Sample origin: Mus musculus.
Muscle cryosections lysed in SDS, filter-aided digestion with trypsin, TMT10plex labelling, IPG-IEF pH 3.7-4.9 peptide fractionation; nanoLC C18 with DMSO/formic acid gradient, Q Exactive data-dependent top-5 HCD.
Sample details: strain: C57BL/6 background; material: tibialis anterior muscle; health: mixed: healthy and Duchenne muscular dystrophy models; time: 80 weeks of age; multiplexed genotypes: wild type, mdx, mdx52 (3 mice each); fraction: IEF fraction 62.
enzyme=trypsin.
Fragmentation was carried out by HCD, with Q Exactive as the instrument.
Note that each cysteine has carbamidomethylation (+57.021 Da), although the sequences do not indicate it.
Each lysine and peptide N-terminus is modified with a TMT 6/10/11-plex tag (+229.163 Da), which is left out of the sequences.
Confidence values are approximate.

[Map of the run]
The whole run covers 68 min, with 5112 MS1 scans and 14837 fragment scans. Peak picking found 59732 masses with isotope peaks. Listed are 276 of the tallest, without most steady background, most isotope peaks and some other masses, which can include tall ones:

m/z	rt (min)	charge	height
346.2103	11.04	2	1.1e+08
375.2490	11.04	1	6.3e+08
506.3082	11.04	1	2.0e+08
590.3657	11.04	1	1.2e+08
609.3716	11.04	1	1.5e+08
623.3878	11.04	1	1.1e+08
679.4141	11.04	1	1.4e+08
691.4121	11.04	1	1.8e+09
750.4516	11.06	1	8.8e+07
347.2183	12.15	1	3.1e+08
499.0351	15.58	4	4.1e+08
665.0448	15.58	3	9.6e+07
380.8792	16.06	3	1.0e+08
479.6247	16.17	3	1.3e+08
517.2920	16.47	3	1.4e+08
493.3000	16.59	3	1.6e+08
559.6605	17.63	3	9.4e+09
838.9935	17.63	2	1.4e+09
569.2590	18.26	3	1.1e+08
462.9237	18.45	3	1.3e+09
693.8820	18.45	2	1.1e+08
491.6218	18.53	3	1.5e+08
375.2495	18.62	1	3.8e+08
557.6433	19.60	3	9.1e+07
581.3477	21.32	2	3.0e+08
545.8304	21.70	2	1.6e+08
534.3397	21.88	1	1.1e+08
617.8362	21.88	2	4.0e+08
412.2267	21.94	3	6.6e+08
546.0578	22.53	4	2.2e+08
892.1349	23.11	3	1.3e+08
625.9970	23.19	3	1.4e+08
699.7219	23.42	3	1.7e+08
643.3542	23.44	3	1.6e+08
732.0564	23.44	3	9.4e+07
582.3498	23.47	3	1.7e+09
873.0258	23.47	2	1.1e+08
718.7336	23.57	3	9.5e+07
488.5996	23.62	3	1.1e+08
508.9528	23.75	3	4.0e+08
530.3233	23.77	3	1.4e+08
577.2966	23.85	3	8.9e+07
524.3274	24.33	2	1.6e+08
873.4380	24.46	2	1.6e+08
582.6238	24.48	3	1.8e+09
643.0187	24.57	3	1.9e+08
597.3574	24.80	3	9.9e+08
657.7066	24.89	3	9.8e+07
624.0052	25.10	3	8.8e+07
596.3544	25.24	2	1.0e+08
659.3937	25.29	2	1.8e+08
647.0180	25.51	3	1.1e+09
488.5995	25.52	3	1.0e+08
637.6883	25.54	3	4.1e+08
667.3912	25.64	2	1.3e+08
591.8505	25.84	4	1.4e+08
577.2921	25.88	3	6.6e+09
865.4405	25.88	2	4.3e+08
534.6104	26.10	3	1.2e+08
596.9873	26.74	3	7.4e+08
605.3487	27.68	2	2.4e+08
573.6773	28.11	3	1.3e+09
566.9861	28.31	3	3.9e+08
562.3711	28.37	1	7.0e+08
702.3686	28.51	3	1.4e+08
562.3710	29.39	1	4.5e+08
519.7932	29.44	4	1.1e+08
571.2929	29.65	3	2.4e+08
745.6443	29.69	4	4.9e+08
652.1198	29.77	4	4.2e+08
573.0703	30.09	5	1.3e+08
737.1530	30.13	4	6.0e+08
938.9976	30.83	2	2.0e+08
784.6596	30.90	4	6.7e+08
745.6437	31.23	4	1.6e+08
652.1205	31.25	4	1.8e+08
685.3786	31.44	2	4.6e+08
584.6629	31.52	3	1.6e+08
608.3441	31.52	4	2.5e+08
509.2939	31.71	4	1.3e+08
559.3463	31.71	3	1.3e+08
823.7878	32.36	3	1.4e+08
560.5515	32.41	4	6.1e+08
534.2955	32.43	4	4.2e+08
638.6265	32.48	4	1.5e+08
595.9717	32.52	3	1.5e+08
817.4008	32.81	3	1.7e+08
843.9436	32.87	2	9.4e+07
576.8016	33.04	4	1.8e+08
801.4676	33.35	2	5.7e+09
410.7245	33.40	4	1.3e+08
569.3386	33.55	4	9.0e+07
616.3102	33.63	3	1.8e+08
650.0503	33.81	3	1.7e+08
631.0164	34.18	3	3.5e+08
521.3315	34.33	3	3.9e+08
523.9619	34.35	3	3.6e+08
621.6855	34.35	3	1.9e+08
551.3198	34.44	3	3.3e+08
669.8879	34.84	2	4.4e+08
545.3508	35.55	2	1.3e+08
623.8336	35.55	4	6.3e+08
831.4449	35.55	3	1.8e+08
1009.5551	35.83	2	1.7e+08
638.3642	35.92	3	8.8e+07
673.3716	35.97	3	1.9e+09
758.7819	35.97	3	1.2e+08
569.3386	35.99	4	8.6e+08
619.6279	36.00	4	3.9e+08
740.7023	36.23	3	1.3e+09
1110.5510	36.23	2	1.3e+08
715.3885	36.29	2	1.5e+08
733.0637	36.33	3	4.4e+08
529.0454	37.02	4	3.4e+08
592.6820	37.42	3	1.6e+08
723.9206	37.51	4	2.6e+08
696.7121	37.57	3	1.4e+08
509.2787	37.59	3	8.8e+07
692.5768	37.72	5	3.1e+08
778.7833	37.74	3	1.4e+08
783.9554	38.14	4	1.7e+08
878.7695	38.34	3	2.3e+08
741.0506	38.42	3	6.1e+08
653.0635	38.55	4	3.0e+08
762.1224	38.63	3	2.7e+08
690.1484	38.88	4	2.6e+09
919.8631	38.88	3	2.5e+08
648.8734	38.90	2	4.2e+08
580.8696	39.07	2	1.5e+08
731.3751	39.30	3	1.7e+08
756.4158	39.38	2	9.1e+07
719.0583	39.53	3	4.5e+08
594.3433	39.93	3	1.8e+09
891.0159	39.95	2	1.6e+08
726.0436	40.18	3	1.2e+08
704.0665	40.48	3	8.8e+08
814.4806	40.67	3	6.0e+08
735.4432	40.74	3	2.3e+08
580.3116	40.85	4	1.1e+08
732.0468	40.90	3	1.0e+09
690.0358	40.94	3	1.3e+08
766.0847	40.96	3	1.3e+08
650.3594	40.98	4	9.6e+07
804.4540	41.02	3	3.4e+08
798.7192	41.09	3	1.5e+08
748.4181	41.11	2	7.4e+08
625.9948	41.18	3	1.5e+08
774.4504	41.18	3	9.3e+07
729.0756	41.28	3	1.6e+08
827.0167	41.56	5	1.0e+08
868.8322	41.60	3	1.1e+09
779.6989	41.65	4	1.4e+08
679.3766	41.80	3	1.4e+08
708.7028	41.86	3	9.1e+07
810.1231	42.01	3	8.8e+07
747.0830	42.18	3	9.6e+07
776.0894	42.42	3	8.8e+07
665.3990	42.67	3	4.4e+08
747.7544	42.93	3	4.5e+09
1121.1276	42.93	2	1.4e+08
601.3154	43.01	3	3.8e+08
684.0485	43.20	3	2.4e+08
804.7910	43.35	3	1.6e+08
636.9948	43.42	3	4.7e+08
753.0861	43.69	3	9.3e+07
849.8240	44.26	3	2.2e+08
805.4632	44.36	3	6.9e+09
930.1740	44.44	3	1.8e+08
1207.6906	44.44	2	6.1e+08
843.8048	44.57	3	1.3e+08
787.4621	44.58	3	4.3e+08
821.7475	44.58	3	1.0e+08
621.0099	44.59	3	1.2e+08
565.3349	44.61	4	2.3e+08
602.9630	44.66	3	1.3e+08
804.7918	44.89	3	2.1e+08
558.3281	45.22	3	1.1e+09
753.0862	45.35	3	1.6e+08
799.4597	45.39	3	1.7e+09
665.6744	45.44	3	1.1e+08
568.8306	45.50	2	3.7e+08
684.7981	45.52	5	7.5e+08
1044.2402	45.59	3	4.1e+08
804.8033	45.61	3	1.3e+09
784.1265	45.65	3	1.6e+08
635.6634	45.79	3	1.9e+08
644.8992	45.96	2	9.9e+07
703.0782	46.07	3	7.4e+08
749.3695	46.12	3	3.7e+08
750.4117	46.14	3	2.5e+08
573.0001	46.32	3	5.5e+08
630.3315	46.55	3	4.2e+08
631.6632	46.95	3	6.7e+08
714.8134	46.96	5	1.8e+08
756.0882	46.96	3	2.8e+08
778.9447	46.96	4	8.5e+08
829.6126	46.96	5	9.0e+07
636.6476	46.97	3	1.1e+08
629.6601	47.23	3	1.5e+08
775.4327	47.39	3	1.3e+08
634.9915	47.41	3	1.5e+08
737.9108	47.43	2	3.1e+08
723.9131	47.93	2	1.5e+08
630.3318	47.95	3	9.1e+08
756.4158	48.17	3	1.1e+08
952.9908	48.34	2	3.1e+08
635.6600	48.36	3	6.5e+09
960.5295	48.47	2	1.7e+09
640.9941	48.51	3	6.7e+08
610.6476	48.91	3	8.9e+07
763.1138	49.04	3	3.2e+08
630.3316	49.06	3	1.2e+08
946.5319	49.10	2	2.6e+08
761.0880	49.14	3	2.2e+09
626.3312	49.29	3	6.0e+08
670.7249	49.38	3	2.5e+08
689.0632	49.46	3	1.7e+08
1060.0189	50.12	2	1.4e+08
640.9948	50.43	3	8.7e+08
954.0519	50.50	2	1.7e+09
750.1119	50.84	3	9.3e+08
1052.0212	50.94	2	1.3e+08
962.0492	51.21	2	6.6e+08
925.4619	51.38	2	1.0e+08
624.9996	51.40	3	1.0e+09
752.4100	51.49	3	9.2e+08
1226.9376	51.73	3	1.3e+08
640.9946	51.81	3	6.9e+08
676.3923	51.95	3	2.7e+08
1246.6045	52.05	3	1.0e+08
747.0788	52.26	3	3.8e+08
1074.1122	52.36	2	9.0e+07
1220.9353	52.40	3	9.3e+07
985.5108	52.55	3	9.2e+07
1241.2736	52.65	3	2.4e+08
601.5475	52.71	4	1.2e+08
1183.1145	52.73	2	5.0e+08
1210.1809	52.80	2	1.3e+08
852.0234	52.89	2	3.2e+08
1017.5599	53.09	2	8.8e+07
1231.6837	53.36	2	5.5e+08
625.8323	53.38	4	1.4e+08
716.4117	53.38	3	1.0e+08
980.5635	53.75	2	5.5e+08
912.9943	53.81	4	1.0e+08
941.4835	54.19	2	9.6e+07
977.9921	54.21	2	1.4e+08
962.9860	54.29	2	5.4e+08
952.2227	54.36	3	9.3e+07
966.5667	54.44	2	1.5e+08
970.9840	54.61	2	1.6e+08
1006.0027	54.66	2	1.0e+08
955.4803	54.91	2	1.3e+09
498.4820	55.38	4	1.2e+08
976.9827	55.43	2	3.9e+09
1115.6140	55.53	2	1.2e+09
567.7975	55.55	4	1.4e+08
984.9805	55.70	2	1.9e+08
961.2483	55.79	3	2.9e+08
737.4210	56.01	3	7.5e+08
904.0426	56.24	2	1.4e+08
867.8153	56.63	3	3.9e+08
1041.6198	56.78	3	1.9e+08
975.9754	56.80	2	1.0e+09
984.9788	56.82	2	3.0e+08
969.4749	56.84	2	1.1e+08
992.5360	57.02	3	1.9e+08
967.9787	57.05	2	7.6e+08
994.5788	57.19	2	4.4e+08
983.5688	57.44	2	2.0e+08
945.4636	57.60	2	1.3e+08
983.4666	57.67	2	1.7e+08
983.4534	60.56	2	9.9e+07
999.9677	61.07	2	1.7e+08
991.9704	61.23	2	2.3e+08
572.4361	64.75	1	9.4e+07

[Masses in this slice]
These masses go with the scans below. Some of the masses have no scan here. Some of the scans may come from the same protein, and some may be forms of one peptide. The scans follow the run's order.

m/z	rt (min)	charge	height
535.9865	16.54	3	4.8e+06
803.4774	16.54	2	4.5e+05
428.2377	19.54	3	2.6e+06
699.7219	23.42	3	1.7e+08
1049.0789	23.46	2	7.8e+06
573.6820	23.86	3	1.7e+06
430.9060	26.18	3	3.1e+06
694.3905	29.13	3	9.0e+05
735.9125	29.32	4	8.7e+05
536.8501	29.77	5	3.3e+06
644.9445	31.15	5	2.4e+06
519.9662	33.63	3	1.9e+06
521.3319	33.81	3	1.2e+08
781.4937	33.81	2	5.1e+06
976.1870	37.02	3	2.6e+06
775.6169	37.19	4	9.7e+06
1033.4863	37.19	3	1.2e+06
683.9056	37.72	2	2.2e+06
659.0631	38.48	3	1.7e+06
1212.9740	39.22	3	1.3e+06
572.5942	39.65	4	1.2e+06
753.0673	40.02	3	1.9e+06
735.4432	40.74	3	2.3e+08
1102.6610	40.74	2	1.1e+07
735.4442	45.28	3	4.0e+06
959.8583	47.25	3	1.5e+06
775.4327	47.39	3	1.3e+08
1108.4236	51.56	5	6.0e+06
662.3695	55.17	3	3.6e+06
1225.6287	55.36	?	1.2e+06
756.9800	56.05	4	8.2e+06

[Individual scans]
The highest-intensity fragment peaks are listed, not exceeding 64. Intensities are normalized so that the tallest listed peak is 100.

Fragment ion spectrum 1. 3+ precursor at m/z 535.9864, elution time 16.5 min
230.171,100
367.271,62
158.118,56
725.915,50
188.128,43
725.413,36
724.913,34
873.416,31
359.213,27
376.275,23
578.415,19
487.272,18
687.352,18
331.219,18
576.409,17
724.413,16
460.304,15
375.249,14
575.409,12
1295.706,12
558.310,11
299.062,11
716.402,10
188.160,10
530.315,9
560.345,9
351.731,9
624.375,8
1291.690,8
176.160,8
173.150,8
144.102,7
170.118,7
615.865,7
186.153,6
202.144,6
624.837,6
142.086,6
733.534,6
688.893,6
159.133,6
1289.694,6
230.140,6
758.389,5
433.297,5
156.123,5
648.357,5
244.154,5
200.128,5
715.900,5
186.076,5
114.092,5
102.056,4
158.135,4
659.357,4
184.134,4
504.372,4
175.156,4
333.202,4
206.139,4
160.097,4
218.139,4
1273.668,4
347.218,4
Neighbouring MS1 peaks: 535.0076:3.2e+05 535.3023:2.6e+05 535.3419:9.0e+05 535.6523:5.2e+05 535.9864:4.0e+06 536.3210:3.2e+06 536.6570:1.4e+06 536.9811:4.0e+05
Possible peptides:
1. EQAEADKK [confident, 99%]
Source protein: Tropomyosin alpha-1 chain (Tpm1, P58771) (or a close relative)
Peak assignments:
102.056 Imm-E
230.171 tag ion
331.219 a1
359.213 b1
367.271 y2(2+)
376.275 y1
460.304 y4(2+)
487.272 b2
530.315 precursor-NH3(3+)
558.310 b3
560.345 y6(2+)
615.865 y7-NH3(2+)
624.375 y7(2+)
659.357 a4
687.352 b4
733.534 y2
758.389 b5
873.416 b6

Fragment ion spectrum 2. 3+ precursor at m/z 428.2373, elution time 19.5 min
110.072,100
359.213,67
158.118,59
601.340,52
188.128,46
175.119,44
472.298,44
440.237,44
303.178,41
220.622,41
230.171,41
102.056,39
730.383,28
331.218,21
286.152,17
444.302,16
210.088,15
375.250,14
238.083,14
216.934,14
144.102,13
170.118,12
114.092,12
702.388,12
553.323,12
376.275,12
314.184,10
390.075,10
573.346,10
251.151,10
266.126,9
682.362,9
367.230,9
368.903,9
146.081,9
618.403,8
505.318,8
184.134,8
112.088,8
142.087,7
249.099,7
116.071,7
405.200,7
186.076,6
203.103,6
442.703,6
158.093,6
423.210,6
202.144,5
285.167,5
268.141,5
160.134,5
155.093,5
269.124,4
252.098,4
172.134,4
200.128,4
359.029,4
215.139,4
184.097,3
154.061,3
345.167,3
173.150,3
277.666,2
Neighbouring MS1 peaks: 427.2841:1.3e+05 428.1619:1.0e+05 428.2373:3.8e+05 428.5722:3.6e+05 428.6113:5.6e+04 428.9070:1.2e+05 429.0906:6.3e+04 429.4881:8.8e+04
Possible peptides:
1. EIEELHQR [confident, 99%]
Source protein: Serine/threonine-protein kinase 3 (Stk3, Q9JI10)
Peak assignments:
102.056 Imm-E
110.072 Imm-H
112.088 Imm-R-NH3
158.093 y1-NH3
175.119 y1
220.622 y3(2+)
230.171 tag ion
251.151 int. LH
266.126 int. HQ
285.167 y2-H2O
286.152 y2-NH3
303.178 y2
331.218 a1
359.213 b1
423.210 y3-NH3
440.237 y3
444.302 a2
472.298 b2
553.323 y4
573.346 a3
601.340 b3
682.362 y5
702.388 a4
730.383 b4

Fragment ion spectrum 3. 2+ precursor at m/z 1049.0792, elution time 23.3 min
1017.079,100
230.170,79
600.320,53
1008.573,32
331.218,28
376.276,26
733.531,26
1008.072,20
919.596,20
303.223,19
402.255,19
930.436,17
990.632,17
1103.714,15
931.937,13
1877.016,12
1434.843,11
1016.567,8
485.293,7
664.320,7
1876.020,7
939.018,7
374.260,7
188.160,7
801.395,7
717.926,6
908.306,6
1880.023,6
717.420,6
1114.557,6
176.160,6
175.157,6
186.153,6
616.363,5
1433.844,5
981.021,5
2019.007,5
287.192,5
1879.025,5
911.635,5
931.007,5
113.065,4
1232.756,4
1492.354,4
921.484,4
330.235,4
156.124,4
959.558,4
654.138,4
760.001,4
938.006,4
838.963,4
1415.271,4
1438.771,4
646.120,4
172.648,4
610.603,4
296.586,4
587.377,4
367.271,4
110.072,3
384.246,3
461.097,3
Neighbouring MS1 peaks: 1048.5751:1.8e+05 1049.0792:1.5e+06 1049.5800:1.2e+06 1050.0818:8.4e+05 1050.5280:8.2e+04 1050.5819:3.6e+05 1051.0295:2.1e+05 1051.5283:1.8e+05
Possible peptides:
1. TAM[+15.9949]DNSEIAGEKK [confident, 99%]
Source protein: MICOS complex subunit Mic60 (Immt, Q8CAQ8)
Peak assignments:
230.170 tag ion
303.223 a1
331.218 b1
374.260 a2
376.276 y1
384.246 b2-H2O
402.255 b2
485.293 b3-CH4SO
600.320 b4-CH4SO
664.320 b4
717.420 y9(2+)
717.926 y9(2+) M+1
733.531 y2
801.395 b6-CH4SO
919.596 y4
930.436 b7-CH4SO
990.632 y5
1017.079 precursor-CH4SO(2+)
1103.714 y6
1114.557 b9-CH4SO
1232.756 y7
1433.844 y9

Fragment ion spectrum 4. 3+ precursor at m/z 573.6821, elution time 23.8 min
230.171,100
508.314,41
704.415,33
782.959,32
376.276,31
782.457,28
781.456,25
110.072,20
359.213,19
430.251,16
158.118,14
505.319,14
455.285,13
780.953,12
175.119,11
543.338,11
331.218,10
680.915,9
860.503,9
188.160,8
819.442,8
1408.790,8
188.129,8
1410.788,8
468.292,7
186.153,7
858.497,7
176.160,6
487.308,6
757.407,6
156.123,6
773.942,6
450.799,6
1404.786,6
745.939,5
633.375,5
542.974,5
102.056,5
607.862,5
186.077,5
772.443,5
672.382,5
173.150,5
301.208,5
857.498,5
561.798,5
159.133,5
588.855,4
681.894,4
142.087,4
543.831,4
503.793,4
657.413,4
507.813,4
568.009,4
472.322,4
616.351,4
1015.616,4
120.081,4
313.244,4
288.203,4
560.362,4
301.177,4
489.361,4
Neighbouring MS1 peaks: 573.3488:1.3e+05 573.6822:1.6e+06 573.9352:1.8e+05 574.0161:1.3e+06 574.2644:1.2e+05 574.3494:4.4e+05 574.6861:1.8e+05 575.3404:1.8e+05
Possible peptides:
1. EALKDAQEK [confident, 99%]
Source protein: Tropomyosin alpha-1 chain (Tpm1, P58771) (or a close relative)
Peak assignments:
102.056 Imm-E
230.171 tag ion
331.218 a1
359.213 b1
376.276 y1
430.251 b2
450.799 b4(2+)
487.308 y2-H2O
505.319 y2
508.314 b5(2+)
543.338 b3
543.831 b6(2+)
568.009 precursor-NH3(3+)
588.855 y6(2+)
607.862 b7(2+)
616.351 y3-NH3
633.375 y3
657.413 int. ALKD
672.382 b8(2+)
680.915 y8(2+)
704.415 y4
819.442 y5
1015.616 b5

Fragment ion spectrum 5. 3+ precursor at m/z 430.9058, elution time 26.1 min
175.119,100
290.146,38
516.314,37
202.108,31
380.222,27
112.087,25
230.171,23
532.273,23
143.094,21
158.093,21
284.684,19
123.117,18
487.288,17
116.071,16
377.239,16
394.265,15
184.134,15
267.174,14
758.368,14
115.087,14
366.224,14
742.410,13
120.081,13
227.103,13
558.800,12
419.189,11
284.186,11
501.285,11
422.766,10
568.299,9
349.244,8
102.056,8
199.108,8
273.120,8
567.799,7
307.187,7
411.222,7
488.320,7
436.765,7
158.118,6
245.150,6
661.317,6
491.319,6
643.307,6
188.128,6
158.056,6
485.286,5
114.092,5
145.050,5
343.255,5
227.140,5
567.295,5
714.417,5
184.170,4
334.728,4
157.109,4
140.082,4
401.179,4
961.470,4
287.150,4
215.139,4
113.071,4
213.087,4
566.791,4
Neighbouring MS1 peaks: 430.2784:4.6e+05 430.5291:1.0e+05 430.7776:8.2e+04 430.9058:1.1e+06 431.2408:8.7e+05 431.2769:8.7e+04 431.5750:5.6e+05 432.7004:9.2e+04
Possible peptides:
1. FRPELEDR [confident, 99%]
Source protein: NADH dehydrogenase [ubiquinone] flavoprotein 1, mitochondrial (Ndufv1, Q91YT0)
Peak assignments:
102.056 Imm-E
112.087 Imm-R-NH3
120.081 Imm-F
157.109 y1-H2O
158.093 y1-NH3
175.119 y1
199.108 int. PE-CO
227.103 int. PE
230.171 tag ion
267.174 b2(2+)
273.120 y2-NH3
290.146 y2
307.187 b3-NH3(2+)
349.244 a1
377.239 b1
380.222 b4(2+)
401.179 y3-H2O
419.189 y3
436.765 b5(2+)
501.285 b6(2+)
516.314 b2-NH3
532.273 y4
558.800 b7(2+)
643.307 y5-H2O
661.317 y5
742.410 b4-NH3
758.368 y6

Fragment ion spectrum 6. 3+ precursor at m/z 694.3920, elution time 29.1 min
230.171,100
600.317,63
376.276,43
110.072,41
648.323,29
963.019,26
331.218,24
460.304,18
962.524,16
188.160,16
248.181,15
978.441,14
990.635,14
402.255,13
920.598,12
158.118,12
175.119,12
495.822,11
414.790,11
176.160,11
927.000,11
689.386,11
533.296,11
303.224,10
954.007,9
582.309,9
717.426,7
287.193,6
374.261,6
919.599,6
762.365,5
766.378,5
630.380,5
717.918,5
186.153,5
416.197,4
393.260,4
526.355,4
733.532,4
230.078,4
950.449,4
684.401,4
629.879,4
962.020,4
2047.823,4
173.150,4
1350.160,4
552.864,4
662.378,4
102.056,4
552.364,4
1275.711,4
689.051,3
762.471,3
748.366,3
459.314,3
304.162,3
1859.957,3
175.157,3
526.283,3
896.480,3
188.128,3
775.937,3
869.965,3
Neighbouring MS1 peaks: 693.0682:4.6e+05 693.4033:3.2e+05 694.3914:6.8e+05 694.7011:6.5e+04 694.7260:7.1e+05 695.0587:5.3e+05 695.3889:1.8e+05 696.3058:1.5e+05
Relative to scan 3, this peptide measures about 15.99 Da lighter. The peaks in common include scan 3's b1, b2, y1, y2, y4, y5 and y9(2+). Shifted by that mass: scan 3's b4 to 648.323.
Possible peptides:
1. TAMDNSEIAGEKK [confident, 99%]
Source protein: MICOS complex subunit Mic60 (Immt, Q8CAQ8)
Peak assignments:
102.056 Imm-E
230.171 tag ion
303.224 a1
331.218 b1
374.261 a2
376.276 y1
402.255 b2
460.304 y4(2+)
495.822 y5(2+)
533.296 b3
552.364 y6(2+)
552.864 y6(2+) M+1
648.323 b4
717.426 y9(2+)
733.532 y2
762.365 b5
919.599 y4
950.449 a7
978.441 b7
990.635 y5

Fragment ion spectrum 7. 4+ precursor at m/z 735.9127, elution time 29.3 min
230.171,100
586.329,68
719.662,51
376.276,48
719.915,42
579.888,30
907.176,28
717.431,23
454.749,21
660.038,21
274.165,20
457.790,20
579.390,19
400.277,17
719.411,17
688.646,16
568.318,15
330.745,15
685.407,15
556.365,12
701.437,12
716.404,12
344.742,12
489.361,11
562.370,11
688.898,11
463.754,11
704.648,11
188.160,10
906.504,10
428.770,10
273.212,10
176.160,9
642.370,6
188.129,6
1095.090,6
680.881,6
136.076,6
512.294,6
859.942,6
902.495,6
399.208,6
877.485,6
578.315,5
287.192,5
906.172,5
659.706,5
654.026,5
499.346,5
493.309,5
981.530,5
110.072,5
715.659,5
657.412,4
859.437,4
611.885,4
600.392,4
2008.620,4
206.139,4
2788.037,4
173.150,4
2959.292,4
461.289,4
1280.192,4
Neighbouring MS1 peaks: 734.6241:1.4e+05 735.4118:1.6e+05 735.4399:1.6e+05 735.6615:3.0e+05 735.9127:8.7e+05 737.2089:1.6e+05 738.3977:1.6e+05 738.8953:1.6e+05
Possible peptides:
1. TKPEASGTENEDKVM[+15.9949]EIK via the M+2 peak [fairly confident, 85%]
Source protein: Guanylate cyclase soluble subunit alpha-2 (Gucy1a2, F8VQK3)
Peak assignments:
230.171 tag ion
344.742 b2(2+)
376.276 y1
457.790 b4(2+)
489.361 y2
493.309 b5(2+)
600.392 y3-H2O
701.437 y4-CH4SO
719.411 precursor-CH4SO(4+)
719.662 precursor-CH4SO(4+) M+1
719.915 precursor-CH4SO(4+) M+2
859.437 b12(2+)
859.942 b12(2+) M+1

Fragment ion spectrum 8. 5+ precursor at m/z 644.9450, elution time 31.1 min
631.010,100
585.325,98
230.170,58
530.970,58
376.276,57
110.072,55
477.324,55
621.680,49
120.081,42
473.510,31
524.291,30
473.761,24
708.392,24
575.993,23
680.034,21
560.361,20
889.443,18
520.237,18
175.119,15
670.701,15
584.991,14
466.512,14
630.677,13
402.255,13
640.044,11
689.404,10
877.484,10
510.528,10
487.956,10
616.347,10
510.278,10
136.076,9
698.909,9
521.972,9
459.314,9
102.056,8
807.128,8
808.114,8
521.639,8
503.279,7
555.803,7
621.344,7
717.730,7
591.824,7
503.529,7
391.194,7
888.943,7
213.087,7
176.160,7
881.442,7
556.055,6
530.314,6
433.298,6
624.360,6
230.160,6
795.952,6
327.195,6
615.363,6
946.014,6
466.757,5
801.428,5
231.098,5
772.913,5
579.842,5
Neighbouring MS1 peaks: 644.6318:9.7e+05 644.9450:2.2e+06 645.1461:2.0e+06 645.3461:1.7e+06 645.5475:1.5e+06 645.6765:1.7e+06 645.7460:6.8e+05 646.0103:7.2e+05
Possible peptides:
1. KSEEDGKEYHFISTEEM[+15.9949]TK [confident, 99%]
Source protein: 55 kDa erythrocyte membrane protein (Mpp1, P70290)
Peak assignments:
102.056 Imm-E
110.072 Imm-H
120.081 Imm-F
136.076 Imm-Y
213.087 int. TE-H2O
230.160 y2-H2O(2+)
230.170 tag ion
231.098 int. TE
376.276 y1
402.255 b3(2+)
459.314 y2-H2O
477.324 y2
487.956 b7(3+)
524.291 b5(2+)
530.314 int. DGK
530.970 b8(3+)
560.361 y3-CH4SO
585.325 b9(3+)
624.360 y3
631.010 b10(3+)
680.034 b11(3+)
689.404 y4-CH4SO
717.730 b12(3+)
795.952 b8(2+)
877.484 b9(2+)
946.014 b10(2+)

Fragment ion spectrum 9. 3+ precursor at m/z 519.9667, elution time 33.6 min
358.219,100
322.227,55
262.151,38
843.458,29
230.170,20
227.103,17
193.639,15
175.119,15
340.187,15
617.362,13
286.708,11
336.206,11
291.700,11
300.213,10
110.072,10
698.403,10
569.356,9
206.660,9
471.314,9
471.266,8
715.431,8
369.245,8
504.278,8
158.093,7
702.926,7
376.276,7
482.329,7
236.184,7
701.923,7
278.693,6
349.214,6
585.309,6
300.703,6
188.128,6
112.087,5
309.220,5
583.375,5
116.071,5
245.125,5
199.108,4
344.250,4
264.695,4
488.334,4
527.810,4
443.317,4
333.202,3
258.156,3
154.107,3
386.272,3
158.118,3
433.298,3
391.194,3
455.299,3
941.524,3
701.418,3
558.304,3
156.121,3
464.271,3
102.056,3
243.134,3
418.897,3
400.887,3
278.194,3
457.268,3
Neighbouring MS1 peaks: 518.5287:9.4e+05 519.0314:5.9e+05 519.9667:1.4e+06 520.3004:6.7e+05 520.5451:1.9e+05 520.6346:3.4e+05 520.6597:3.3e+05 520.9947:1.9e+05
Possible peptides:
1. RITDPEILESR [confident, 99%]
Source protein: 5-oxoprolinase (Oplah, Q8K010)
Peak assignments:
102.056 Imm-E
112.087 Imm-R-NH3
158.093 y1-NH3
175.119 y1
193.639 b1(2+)
199.108 int. PE-CO
227.103 int. PE
230.170 tag ion
243.134 int. EI
245.125 y2-NH3
262.151 y2
291.700 b3-H2O(2+)
300.703 b3(2+)
340.187 int. PEI
349.214 b4-H2O(2+)
358.219 b4(2+)
386.272 b1
391.194 y3
471.266 b6(2+)
482.329 b2-NH3
504.278 y4
527.810 b7(2+)
583.375 b3-NH3
617.362 y5
698.403 b4-NH3
715.431 b4
843.458 y7
941.524 b6

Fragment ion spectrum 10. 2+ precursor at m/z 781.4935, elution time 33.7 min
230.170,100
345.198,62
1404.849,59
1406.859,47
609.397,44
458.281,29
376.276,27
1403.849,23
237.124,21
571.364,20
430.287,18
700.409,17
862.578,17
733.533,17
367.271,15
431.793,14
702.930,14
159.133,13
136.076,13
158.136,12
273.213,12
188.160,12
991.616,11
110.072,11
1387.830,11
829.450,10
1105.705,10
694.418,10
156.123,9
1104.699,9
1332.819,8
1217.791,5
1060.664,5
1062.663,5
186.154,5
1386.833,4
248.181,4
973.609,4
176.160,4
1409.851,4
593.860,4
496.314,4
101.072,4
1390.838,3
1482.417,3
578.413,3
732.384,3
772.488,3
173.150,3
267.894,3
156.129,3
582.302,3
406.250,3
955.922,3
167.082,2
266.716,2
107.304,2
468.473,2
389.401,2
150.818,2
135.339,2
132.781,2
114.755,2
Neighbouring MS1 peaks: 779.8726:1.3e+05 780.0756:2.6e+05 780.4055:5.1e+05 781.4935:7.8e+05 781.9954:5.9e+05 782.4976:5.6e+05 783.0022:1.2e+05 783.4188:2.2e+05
Possible peptides:
1. DLLEEKK [confident, 99%]
Source protein: Kelch-like protein 41 (Klhl41, A2AUC9)
Peak assignments:
230.170 tag ion
345.198 b1
376.276 y1
430.287 a2
458.281 b2
496.314 y4(2+)
571.364 b3
593.860 b6(2+)
609.397 y6(2+)
700.409 b4
733.533 y2
772.488 precursor-H2O(2+)
829.450 b5
862.578 y3
973.609 y4-H2O
991.616 y4
1104.699 y5
1105.705 y5 M+1
1217.791 y6

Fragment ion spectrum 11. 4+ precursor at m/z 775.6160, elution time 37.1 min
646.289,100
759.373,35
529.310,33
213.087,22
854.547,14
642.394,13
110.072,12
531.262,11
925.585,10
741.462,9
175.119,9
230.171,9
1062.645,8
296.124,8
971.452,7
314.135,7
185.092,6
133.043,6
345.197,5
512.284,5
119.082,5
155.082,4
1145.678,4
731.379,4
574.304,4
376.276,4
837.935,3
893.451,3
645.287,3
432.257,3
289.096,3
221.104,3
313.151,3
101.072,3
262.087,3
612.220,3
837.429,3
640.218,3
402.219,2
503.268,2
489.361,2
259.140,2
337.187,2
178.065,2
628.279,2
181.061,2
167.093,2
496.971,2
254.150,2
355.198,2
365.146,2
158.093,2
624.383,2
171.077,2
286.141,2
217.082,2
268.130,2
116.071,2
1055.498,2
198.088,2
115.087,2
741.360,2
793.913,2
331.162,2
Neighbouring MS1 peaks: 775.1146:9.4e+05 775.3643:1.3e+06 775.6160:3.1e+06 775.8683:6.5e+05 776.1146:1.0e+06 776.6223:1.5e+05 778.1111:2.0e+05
Possible peptides:
1. DGEDLPDTCQSSCGHM[+15.9949]HALVLPGVTR via the M+2 peak [fairly confident, 90%]
Source protein: Obscurin-like protein 1 (Obsl1, D3YYU8)
Peak assignments:
101.072 Imm-Q
110.072 Imm-H
133.043 Imm-C(cam)
155.082 int. PG
158.093 y1-NH3
175.119 y1
185.092 int. PD-CO
213.087 int. PD
217.082 int. DT
230.171 tag ion
254.150 int. PGV
259.140 y2-NH3
262.087 int. TC
289.096 int. CQ
296.124 int. PDT-H2O
314.135 int. PDT
345.197 b1
355.198 int. PGVT
402.219 b2
432.257 y4
503.268 a3
512.284 y5-NH3
529.310 y5
531.262 b3
624.383 y6-H2O
628.279 b4-H2O
642.394 y6
646.289 b4
731.379 a5
741.360 b5-H2O
741.462 y7
759.373 b5
854.547 y8
925.585 y9
971.452 b7
1062.645 y10
1145.678 y11-CH4SO

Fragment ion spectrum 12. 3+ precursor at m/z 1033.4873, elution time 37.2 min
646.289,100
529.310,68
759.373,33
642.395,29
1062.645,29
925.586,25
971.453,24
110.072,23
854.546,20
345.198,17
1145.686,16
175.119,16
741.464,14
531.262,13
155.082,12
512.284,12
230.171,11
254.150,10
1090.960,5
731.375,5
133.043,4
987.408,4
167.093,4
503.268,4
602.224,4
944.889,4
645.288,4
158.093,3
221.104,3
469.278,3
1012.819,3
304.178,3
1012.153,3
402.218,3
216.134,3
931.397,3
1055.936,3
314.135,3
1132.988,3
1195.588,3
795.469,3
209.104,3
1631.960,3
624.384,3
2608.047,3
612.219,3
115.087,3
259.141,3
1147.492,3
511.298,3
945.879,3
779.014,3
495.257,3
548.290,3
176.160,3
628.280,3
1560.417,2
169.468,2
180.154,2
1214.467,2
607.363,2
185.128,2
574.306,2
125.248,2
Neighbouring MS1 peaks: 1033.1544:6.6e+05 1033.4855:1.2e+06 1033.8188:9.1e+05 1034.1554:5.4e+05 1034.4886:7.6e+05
Possible peptides:
1. DGEDLPDTCQSSCGHM[+15.9949]HALVLPGVTR via the M+1 peak [confident, 98%]
Source protein: Obscurin-like protein 1 (Obsl1, D3YYU8)
Peak assignments:
110.072 Imm-H
133.043 Imm-C(cam)
155.082 int. PG
158.093 y1-NH3
175.119 y1
185.128 int. AL
209.104 int. HA
230.171 tag ion
254.150 int. PGV
259.141 y2-NH3
314.135 int. PDT
345.198 b1
402.218 b2
503.268 a3
511.298 y5-H2O
512.284 y5-NH3
529.310 y5
531.262 b3
602.224 int. PDTCQ
624.384 y6-H2O
628.280 b4-H2O
642.395 y6
646.289 b4
731.375 a5
741.464 y7
759.373 b5
854.546 y8
925.586 y9
944.889 b15(2+)
971.453 b7
1062.645 y10
1145.686 y11-CH4SO

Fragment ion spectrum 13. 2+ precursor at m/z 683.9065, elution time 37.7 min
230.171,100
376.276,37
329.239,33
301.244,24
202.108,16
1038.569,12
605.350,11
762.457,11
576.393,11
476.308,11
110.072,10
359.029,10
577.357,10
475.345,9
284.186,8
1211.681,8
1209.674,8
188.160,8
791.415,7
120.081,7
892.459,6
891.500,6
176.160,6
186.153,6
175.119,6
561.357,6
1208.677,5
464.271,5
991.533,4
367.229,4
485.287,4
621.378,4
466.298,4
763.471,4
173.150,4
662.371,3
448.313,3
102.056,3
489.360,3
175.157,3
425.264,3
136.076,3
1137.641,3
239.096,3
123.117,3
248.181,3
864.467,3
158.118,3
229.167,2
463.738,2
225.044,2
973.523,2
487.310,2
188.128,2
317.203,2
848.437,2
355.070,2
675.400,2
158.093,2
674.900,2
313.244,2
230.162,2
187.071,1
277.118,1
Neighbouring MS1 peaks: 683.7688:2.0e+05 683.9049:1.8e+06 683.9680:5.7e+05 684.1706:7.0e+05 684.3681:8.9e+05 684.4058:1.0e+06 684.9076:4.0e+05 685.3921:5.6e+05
Possible peptides:
1. VFEGETVK [confident, 99%]
Source protein: Myotilin (Myot, Q9JIF9)
Peak assignments:
102.056 Imm-E
120.081 Imm-F
187.071 int. EG
230.171 tag ion
277.118 int. FE
301.244 a1
329.239 b1
376.276 y1
448.313 a2
475.345 y2
476.308 b2
576.393 y3
577.357 a3
605.350 b3
662.371 b4
674.900 precursor-H2O(2+)
675.400 precursor-H2O(2+) M+1
762.457 y5
791.415 b5
864.467 a6
891.500 y6
892.459 b6
973.523 b7-H2O
991.533 b7
1038.569 y7

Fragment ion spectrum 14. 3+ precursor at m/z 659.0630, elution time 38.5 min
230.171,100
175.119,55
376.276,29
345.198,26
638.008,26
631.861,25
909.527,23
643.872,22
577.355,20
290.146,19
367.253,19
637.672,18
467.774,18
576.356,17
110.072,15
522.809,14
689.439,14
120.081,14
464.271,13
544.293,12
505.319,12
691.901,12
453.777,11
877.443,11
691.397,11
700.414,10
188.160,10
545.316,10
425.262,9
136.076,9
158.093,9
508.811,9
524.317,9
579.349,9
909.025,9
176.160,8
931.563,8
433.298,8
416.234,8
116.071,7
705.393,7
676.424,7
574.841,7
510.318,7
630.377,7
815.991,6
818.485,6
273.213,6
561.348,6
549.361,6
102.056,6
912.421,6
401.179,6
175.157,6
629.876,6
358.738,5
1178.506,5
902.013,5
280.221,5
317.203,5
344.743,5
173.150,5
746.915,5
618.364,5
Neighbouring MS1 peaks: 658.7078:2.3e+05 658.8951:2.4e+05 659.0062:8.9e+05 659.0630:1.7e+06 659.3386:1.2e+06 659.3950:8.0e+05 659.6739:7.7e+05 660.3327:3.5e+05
Possible peptides:
1. DAQE[+14.0157]KLELAEK [fairly confident, 90%]
Source protein: Tropomyosin alpha-1 chain (Tpm1, P58771) (or a close relative)
Peak assignments:
102.056 Imm-E
230.171 tag ion
317.203 a1
345.198 b1
376.276 y1
416.234 b2
505.319 y2
522.809 b5(2+)
544.293 b3
576.356 y3
579.349 b6(2+)
643.872 b7(2+)
689.439 y4
691.901 b8-NH3(2+)
700.414 b8(2+)
815.991 y10(2+)
818.485 y5
931.563 y6

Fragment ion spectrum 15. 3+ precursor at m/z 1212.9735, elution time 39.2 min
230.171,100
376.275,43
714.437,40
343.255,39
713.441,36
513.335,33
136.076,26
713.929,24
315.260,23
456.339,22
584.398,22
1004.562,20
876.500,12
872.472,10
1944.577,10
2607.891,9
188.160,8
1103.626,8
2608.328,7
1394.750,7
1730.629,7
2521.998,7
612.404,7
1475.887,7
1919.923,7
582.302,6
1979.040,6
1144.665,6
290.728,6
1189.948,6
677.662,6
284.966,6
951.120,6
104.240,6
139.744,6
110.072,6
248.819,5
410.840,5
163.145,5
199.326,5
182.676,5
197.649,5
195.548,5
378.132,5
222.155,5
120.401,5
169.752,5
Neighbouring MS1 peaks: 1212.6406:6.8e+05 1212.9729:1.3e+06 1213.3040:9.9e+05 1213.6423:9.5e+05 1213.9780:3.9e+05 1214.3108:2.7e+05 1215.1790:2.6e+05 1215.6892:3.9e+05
Possible peptides:
1. ILQEYQVQYTPQGDSDDGKGNQTVHK via the M+1 peak [confident, 98%]
Source protein: Glutaminase kidney isoform, mitochondrial (Gls, D3Z7P3)
Peak assignments:
110.072 Imm-H
136.076 Imm-Y
230.171 tag ion
315.260 a1
343.255 b1
376.275 y1
456.339 b2
513.335 y2
584.398 b3
612.404 y3
713.441 b4
713.929 y9(2+)
714.437 y9(2+) M+1
872.472 y12(2+)
876.500 b5
1004.562 b6
1103.626 b7
1394.750 b9

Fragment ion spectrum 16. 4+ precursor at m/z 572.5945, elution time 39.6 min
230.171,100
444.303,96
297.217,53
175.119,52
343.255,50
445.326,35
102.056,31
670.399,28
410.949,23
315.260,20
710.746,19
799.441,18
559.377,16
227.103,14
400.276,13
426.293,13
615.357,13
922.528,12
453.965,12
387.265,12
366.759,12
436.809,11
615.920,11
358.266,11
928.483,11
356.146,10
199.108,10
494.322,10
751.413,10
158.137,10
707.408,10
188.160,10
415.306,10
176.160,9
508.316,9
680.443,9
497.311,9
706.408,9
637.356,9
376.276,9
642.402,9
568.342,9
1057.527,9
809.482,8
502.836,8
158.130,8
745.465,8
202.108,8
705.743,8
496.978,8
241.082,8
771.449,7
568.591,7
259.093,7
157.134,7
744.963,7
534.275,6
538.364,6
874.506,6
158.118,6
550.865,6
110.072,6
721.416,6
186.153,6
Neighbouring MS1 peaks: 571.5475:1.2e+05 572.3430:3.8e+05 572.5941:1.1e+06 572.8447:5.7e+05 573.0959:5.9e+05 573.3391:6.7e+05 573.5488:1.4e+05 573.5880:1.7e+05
Possible peptides:
1. LTPEEEEILN[+0.9840]KKR [confident, 99%]
Source protein: Small ribosomal subunit protein eS8 (Rps8, P62242)
Peak assignments:
102.056 Imm-E
175.119 y1
199.108 int. TP
227.103 int. PE
230.171 tag ion
241.082 int. EE-H2O
259.093 int. EE
297.217 y3(3+)
315.260 a1
343.255 b1
356.146 int. PEE
410.949 y6(3+)
426.293 b2-H2O
436.809 y3-NH3(2+)
444.303 b2
445.326 y3(2+)
453.965 y7(3+)
494.322 y4-NH3(2+)
496.978 y8(3+)
497.311 y8(3+) M+1
502.836 y4(2+)
550.865 y5-NH3(2+)
559.377 y5(2+)
568.342 precursor-NH3(4+)
568.591 precursor-NH3(4+) M+1
615.357 y11(3+)
615.920 y6(2+)
642.402 a4
670.399 b4
680.443 y7(2+)
744.963 y8(2+)
745.465 y8(2+) M+1
771.449 a5
799.441 b5
809.482 y9(2+)
922.528 y11(2+)
928.483 b6
1057.527 b7

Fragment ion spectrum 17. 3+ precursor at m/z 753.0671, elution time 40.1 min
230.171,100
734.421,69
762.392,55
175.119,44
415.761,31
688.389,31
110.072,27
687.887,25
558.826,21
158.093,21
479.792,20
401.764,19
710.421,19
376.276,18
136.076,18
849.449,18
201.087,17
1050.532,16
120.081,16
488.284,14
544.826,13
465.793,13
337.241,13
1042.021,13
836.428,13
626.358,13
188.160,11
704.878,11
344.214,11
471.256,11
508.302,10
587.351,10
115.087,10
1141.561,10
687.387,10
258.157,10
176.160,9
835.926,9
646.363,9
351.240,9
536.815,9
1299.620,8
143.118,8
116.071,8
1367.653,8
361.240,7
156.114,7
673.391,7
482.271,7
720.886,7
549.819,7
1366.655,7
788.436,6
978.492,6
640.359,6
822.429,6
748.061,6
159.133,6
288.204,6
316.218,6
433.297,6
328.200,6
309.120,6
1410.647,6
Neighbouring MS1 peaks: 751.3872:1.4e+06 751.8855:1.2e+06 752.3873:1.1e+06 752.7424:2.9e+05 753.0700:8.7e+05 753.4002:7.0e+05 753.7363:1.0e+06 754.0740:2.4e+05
Possible peptides:
1. NKEQGTYEDFVE[+14.0157]GLR [fairly confident, 90%]
Source protein: Myosin light chain 4 (Myl4, P09541)
Peak assignments:
120.081 Imm-F
136.076 Imm-Y
158.093 y1-NH3
175.119 y1
201.087 int. E[+14.0157]G
230.171 tag ion
288.204 y2
316.218 a1
328.200 y3-NH3
344.214 b1
351.240 b2(2+)
415.761 b3(2+)
471.256 y4-NH3
479.792 b4(2+)
488.284 y4
508.302 b5(2+)
549.819 b6-H2O(2+)
558.826 b6(2+)
587.351 y5
640.359 b7(2+)
704.878 b8(2+)
734.421 y6
762.392 b9(2+)
835.926 b10(2+)
836.428 b10(2+) M+1
849.449 y7
978.492 y8
1141.561 y9
1299.620 y11
1410.647 y12-NH3

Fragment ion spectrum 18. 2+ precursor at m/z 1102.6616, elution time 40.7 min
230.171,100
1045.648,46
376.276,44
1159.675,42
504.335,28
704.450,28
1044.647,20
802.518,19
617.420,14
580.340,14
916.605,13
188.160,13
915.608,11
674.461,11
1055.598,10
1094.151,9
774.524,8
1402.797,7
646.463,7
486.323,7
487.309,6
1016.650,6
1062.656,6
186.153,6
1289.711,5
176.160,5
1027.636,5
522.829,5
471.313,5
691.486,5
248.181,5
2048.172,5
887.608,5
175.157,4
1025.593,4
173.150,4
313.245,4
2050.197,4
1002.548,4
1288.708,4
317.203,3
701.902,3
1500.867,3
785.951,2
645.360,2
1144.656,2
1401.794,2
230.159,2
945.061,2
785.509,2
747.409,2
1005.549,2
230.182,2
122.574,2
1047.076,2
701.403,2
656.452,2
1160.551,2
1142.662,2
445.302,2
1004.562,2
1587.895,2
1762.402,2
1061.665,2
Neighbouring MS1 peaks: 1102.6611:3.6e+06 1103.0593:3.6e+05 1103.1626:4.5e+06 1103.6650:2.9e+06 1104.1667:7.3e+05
Possible peptides:
1. SKQLEDELVSLQK [confident, 99%]
Source protein: Tropomyosin alpha-1 chain (Tpm1, P58771)
Peak assignments:
230.171 tag ion
317.203 b1
376.276 y1
486.323 y2-H2O
487.309 y2-NH3
504.335 y2
580.340 b6(2+)
617.420 y3
645.360 y9(2+)
646.463 a2
656.452 b2-H2O
674.461 b2
701.403 b8(2+)
701.902 y10(2+)
704.450 y4
774.524 a3
785.509 y5-H2O
802.518 b3
887.608 a4
915.608 b4
916.605 y6
1016.650 a5
1044.647 b5
1045.648 y7
1094.151 precursor-NH3(2+)
1159.675 b6
1288.708 b7
1289.711 y9
1401.794 b8
1402.797 y10
1500.867 b9
1587.895 b10

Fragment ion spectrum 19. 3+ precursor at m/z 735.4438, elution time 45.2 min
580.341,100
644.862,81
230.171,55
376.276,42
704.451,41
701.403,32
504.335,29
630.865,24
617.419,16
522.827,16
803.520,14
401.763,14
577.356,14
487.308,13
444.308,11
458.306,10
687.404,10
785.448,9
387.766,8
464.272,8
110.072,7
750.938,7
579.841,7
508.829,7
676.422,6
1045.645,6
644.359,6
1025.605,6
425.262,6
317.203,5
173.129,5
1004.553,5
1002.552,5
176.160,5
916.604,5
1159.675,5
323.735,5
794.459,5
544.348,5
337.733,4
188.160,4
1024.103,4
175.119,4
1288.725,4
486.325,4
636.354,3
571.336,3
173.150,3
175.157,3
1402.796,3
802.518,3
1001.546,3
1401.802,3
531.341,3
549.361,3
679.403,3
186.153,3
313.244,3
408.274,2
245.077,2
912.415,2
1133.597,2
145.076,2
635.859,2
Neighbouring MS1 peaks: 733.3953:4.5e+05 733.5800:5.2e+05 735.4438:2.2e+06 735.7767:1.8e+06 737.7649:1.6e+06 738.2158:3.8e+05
The same neutral mass as scan 18, in a different charge state, but 5 min later. Recurring here: scan 18's b8(2+), y1, y2, y3, y4, y6, y7 and y10.
Possible peptides:
1. SKQLEDELVSLQK [confident, 99%]
Source protein: Tropomyosin alpha-1 chain (Tpm1, P58771)
Peak assignments:
230.171 tag ion
245.077 int. ED
317.203 b1
337.733 b2(2+)
376.276 y1
401.763 b3(2+)
458.306 b4(2+)
486.325 y2-H2O
487.308 y2-NH3
504.335 y2
522.827 b5(2+)
571.336 b6-H2O(2+)
580.341 b6(2+)
617.419 y3
635.859 b7-H2O(2+)
636.354 b7-NH3(2+)
644.862 b7(2+)
701.403 b8(2+)
704.451 y4
750.938 b9(2+)
785.448 b10-H2O(2+)
794.459 b10(2+)
802.518 b3
803.520 y5
916.604 y6
1045.645 y7
1159.675 b6
1288.725 b7
1401.802 b8
1402.796 y10

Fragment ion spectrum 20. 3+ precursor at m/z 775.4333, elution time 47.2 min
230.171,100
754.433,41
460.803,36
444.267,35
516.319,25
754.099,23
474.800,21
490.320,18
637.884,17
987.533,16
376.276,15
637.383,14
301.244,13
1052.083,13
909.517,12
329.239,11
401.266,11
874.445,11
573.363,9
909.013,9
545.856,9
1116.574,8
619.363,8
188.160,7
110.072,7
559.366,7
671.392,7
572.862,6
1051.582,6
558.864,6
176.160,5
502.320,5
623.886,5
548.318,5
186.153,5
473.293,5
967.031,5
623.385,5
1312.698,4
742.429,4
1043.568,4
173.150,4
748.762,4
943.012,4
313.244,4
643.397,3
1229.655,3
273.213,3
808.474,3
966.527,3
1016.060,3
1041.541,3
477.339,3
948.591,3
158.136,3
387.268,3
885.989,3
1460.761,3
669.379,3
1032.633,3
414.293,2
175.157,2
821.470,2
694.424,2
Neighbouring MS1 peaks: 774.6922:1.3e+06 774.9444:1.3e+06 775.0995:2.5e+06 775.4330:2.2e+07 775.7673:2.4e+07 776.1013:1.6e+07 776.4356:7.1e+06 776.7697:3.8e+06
Possible peptides:
1. VDKFM[+15.9949]IELD[-18.0106]GTENK [fairly confident, 85%]
Source protein: Beta-enolase (Eno3, P21550)
Peak assignments:
230.171 tag ion
301.244 a1
329.239 b1
376.276 y1
401.266 b3(2+)
444.267 b2
473.293 y2-NH3
474.800 b4(2+)
490.320 y2
548.318 b5(2+)
619.363 y3
669.379 b7(2+)
754.099 precursor-CH4SO(3+)
754.433 precursor-CH4SO(3+) M+1
874.445 y6
948.591 b4
987.533 y7
1116.574 y8
1229.655 y9
1312.698 y10-CH4SO

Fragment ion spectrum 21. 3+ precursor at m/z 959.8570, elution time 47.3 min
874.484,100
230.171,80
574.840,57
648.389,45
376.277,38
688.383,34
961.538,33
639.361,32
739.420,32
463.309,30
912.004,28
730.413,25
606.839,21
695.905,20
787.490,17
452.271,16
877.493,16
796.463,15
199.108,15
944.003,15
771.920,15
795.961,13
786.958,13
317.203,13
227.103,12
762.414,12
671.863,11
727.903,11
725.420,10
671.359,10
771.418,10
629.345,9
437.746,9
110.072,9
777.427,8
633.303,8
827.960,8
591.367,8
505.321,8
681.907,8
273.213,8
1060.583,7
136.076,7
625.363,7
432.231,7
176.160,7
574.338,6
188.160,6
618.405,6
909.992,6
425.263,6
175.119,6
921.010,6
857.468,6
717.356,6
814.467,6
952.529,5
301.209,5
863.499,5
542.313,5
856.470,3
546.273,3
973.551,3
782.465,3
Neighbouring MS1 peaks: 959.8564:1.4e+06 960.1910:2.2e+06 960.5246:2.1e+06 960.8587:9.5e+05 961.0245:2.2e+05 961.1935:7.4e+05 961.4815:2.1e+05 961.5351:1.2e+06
Possible peptides:
1. SYM[+15.9949]KIDELSLYSVPEGQSK [confident, 99%]
Source protein: MICOS complex subunit Mic26 (Apoo, Q9DCZ4)
Peak assignments:
136.076 Imm-Y
230.171 tag ion
317.203 b1
376.277 y1
437.746 y6(2+)
452.271 a2
463.309 y2
574.338 y3-NH3
591.367 y3
606.839 b6(2+)
648.389 y4
671.359 b7(2+)
671.863 b7(2+) M+1
727.903 b8(2+)
762.414 b9-H2O(2+)
771.418 b9(2+)
771.920 b9(2+) M+1
777.427 y5
827.960 b10(2+)
856.470 y6-H2O
874.484 y6
944.003 b12-H2O(2+)
973.551 y7
1060.583 y8

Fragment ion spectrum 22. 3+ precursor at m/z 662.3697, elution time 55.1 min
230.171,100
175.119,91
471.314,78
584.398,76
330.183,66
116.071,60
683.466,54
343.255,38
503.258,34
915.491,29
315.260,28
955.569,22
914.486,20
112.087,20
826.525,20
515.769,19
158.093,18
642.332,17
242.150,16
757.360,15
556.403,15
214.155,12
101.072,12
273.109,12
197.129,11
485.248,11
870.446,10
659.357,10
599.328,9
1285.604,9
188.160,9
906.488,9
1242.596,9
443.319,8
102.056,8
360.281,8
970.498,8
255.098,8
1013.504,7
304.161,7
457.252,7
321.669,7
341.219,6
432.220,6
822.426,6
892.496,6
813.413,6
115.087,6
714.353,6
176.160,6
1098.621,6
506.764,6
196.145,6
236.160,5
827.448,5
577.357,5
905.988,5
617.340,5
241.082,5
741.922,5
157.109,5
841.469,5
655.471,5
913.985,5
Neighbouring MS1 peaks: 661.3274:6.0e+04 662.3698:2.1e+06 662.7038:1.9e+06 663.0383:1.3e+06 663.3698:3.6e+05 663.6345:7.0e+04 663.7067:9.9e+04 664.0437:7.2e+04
Possible peptides:
1. IQLVE[+14.0157]EE[+14.0157]LDRAQER [fairly confident, 85%]
Source protein: Tropomyosin alpha-1 chain (Tpm1, P58771) (or a close relative)
Peak assignments:
101.072 Imm-Q
102.056 Imm-E
112.087 Imm-R-NH3
157.109 y1-H2O
158.093 y1-NH3
175.119 y1
214.155 int. QL-CO
230.171 tag ion
242.150 int. QL
255.098 int. E[+14.0157]E-H2O
273.109 int. E[+14.0157]E
304.161 y2
315.260 a1
321.669 y5-NH3(2+)
330.183 y5(2+)
341.219 int. QLV
343.255 b1
432.220 y3
443.319 a2
471.314 b2
485.248 y4-H2O
503.258 y4
506.764 y8-H2O(2+)
515.769 y8(2+)
556.403 a3
584.398 b3
642.332 y5-NH3
655.471 a4
659.357 y5
683.466 b4
741.922 b10(2+)
757.360 y6-NH3
813.413 y13-NH3(2+)
826.525 b5
841.469 b12(2+)
870.446 y7-NH3
905.988 b13(2+)
906.488 b13(2+) M+1
955.569 b6
1013.504 y8-NH3
1098.621 b7
1285.604 y10-NH3

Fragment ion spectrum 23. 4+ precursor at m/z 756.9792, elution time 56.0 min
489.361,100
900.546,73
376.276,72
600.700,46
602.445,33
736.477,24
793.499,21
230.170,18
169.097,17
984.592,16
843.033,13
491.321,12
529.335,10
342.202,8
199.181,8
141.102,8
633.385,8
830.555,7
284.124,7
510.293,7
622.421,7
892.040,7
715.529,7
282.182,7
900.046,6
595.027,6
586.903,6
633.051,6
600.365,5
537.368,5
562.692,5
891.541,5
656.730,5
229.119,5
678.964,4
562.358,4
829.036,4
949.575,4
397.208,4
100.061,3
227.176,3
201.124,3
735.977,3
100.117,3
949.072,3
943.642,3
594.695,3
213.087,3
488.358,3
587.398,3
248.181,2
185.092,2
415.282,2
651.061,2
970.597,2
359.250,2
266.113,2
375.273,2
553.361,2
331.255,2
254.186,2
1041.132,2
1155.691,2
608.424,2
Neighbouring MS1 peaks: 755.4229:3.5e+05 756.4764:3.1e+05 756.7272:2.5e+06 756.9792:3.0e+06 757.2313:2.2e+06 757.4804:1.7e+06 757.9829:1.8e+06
Possible peptides:
1. KKEVALDNVDPAILDLIIK via the M+1 peak [confident, 99%]
Source protein: Kelch-like protein 41 (Klhl41, A2AUC9)
Peak assignments:
141.102 int. PA-CO
169.097 int. PA
185.092 int. DP-CO
199.181 int. IL-CO
201.124 int. EV-CO
213.087 int. DP
227.176 int. IL
229.119 int. EV
230.170 tag ion
282.182 int. PAI
284.124 int. DPA
342.202 int. ILD
359.250 y1-NH3
376.276 y1
397.208 int. DPAI
415.282 b5(3+)
489.361 y2
491.321 b7(3+)
510.293 int. PAILD
529.335 b8(3+)
537.368 b3(2+)
562.358 b9(3+)
562.692 b9(3+) M+1
586.903 b4(2+)
600.700 b10(3+)
602.445 y3
622.421 b5(2+)
633.051 b11(3+)
633.385 b11(3+) M+1
656.730 b12(3+)
678.964 b6(2+)
715.529 y4
736.477 b7(2+)
793.499 b8(2+)
830.555 y5
843.033 b9(2+)
891.541 b10-H2O(2+)
892.040 b10-NH3(2+)
900.546 b10(2+)
943.642 y6
949.072 b11(2+)
949.575 b11(2+) M+1
984.592 b12(2+)
1041.132 b13(2+)

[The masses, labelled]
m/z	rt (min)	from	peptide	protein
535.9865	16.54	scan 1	EQAEADKK	Tpm1 (or a close relative)
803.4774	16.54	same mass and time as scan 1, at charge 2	EQAEADKK	Tpm1 (or a close relative)
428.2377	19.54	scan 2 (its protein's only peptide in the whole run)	EIEELHQR	Stk3 (rests on one peptide)
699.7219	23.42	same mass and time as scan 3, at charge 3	TAM[+15.9949]DNSEIAGEKK	Immt
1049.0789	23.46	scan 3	TAM[+15.9949]DNSEIAGEKK	Immt
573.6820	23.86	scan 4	EALKDAQEK	Tpm1 (or a close relative)
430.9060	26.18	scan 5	FRPELEDR	Ndufv1
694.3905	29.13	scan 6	TAMDNSEIAGEKK	Immt
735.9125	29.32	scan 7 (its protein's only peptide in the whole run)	TKPEASGTENEDKVM[+15.9949]EIK via the M+2 peak	Gucy1a2 (rests on one peptide)
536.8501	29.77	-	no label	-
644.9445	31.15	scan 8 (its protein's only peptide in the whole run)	KSEEDGKEYHFISTEEM[+15.9949]TK	Mpp1 (rests on one peptide)
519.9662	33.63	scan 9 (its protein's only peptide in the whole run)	RITDPEILESR	Oplah (rests on one peptide)
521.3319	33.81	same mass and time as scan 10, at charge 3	DLLEEKK	Klhl41
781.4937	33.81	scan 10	DLLEEKK	Klhl41
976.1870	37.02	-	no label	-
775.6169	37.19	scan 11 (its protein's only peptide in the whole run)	DGEDLPDTCQSSCGHM[+15.9949]HALVLPGVTR via the M+2 peak	Obsl1 (rests on one peptide)
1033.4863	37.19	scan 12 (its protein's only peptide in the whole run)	DGEDLPDTCQSSCGHM[+15.9949]HALVLPGVTR via the M+1 peak	Obsl1 (rests on one peptide)
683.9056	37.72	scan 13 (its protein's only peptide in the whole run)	VFEGETVK	Myot (rests on one peptide)
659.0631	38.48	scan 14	DAQE[+14.0157]KLELAEK	Tpm1 (or a close relative)
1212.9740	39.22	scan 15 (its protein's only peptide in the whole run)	ILQEYQVQYTPQGDSDDGKGNQTVHK via the M+1 peak	Gls (rests on one peptide)
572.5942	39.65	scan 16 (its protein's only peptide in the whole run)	LTPEEEEILN[+0.9840]KKR	Rps8 (rests on one peptide)
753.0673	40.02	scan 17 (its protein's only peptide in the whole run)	NKEQGTYEDFVE[+14.0157]GLR	Myl4 (rests on one peptide)
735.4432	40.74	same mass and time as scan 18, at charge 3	SKQLEDELVSLQK	Tpm1
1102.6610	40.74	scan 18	SKQLEDELVSLQK	Tpm1
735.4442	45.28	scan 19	SKQLEDELVSLQK	Tpm1
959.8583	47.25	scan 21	SYM[+15.9949]KIDELSLYSVPEGQSK	Apoo
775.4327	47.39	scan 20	VDKFM[+15.9949]IELD[-18.0106]GTENK	Eno3
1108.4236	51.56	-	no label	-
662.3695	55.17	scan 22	IQLVE[+14.0157]EE[+14.0157]LDRAQER	Tpm1 (or a close relative)
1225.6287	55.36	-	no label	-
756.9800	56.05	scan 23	KKEVALDNVDPAILDLIIK via the M+1 peak	Klhl41

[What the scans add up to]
- Scans 1, 4, 14, 18, 19 and 22: 5 peptides of Tropomyosin alpha-1 chain (Tpm1, P58771). These scans cover residues 23-30, 36-48, 62-76 and 92-105 of its 284 residues. 4 of the peptides could also come from a close relative.
- Scans 10 and 23: 2 peptides of Kelch-like protein 41 (Klhl41, A2AUC9). These scans cover residues 25-31 and 71-89 of its 606 residues.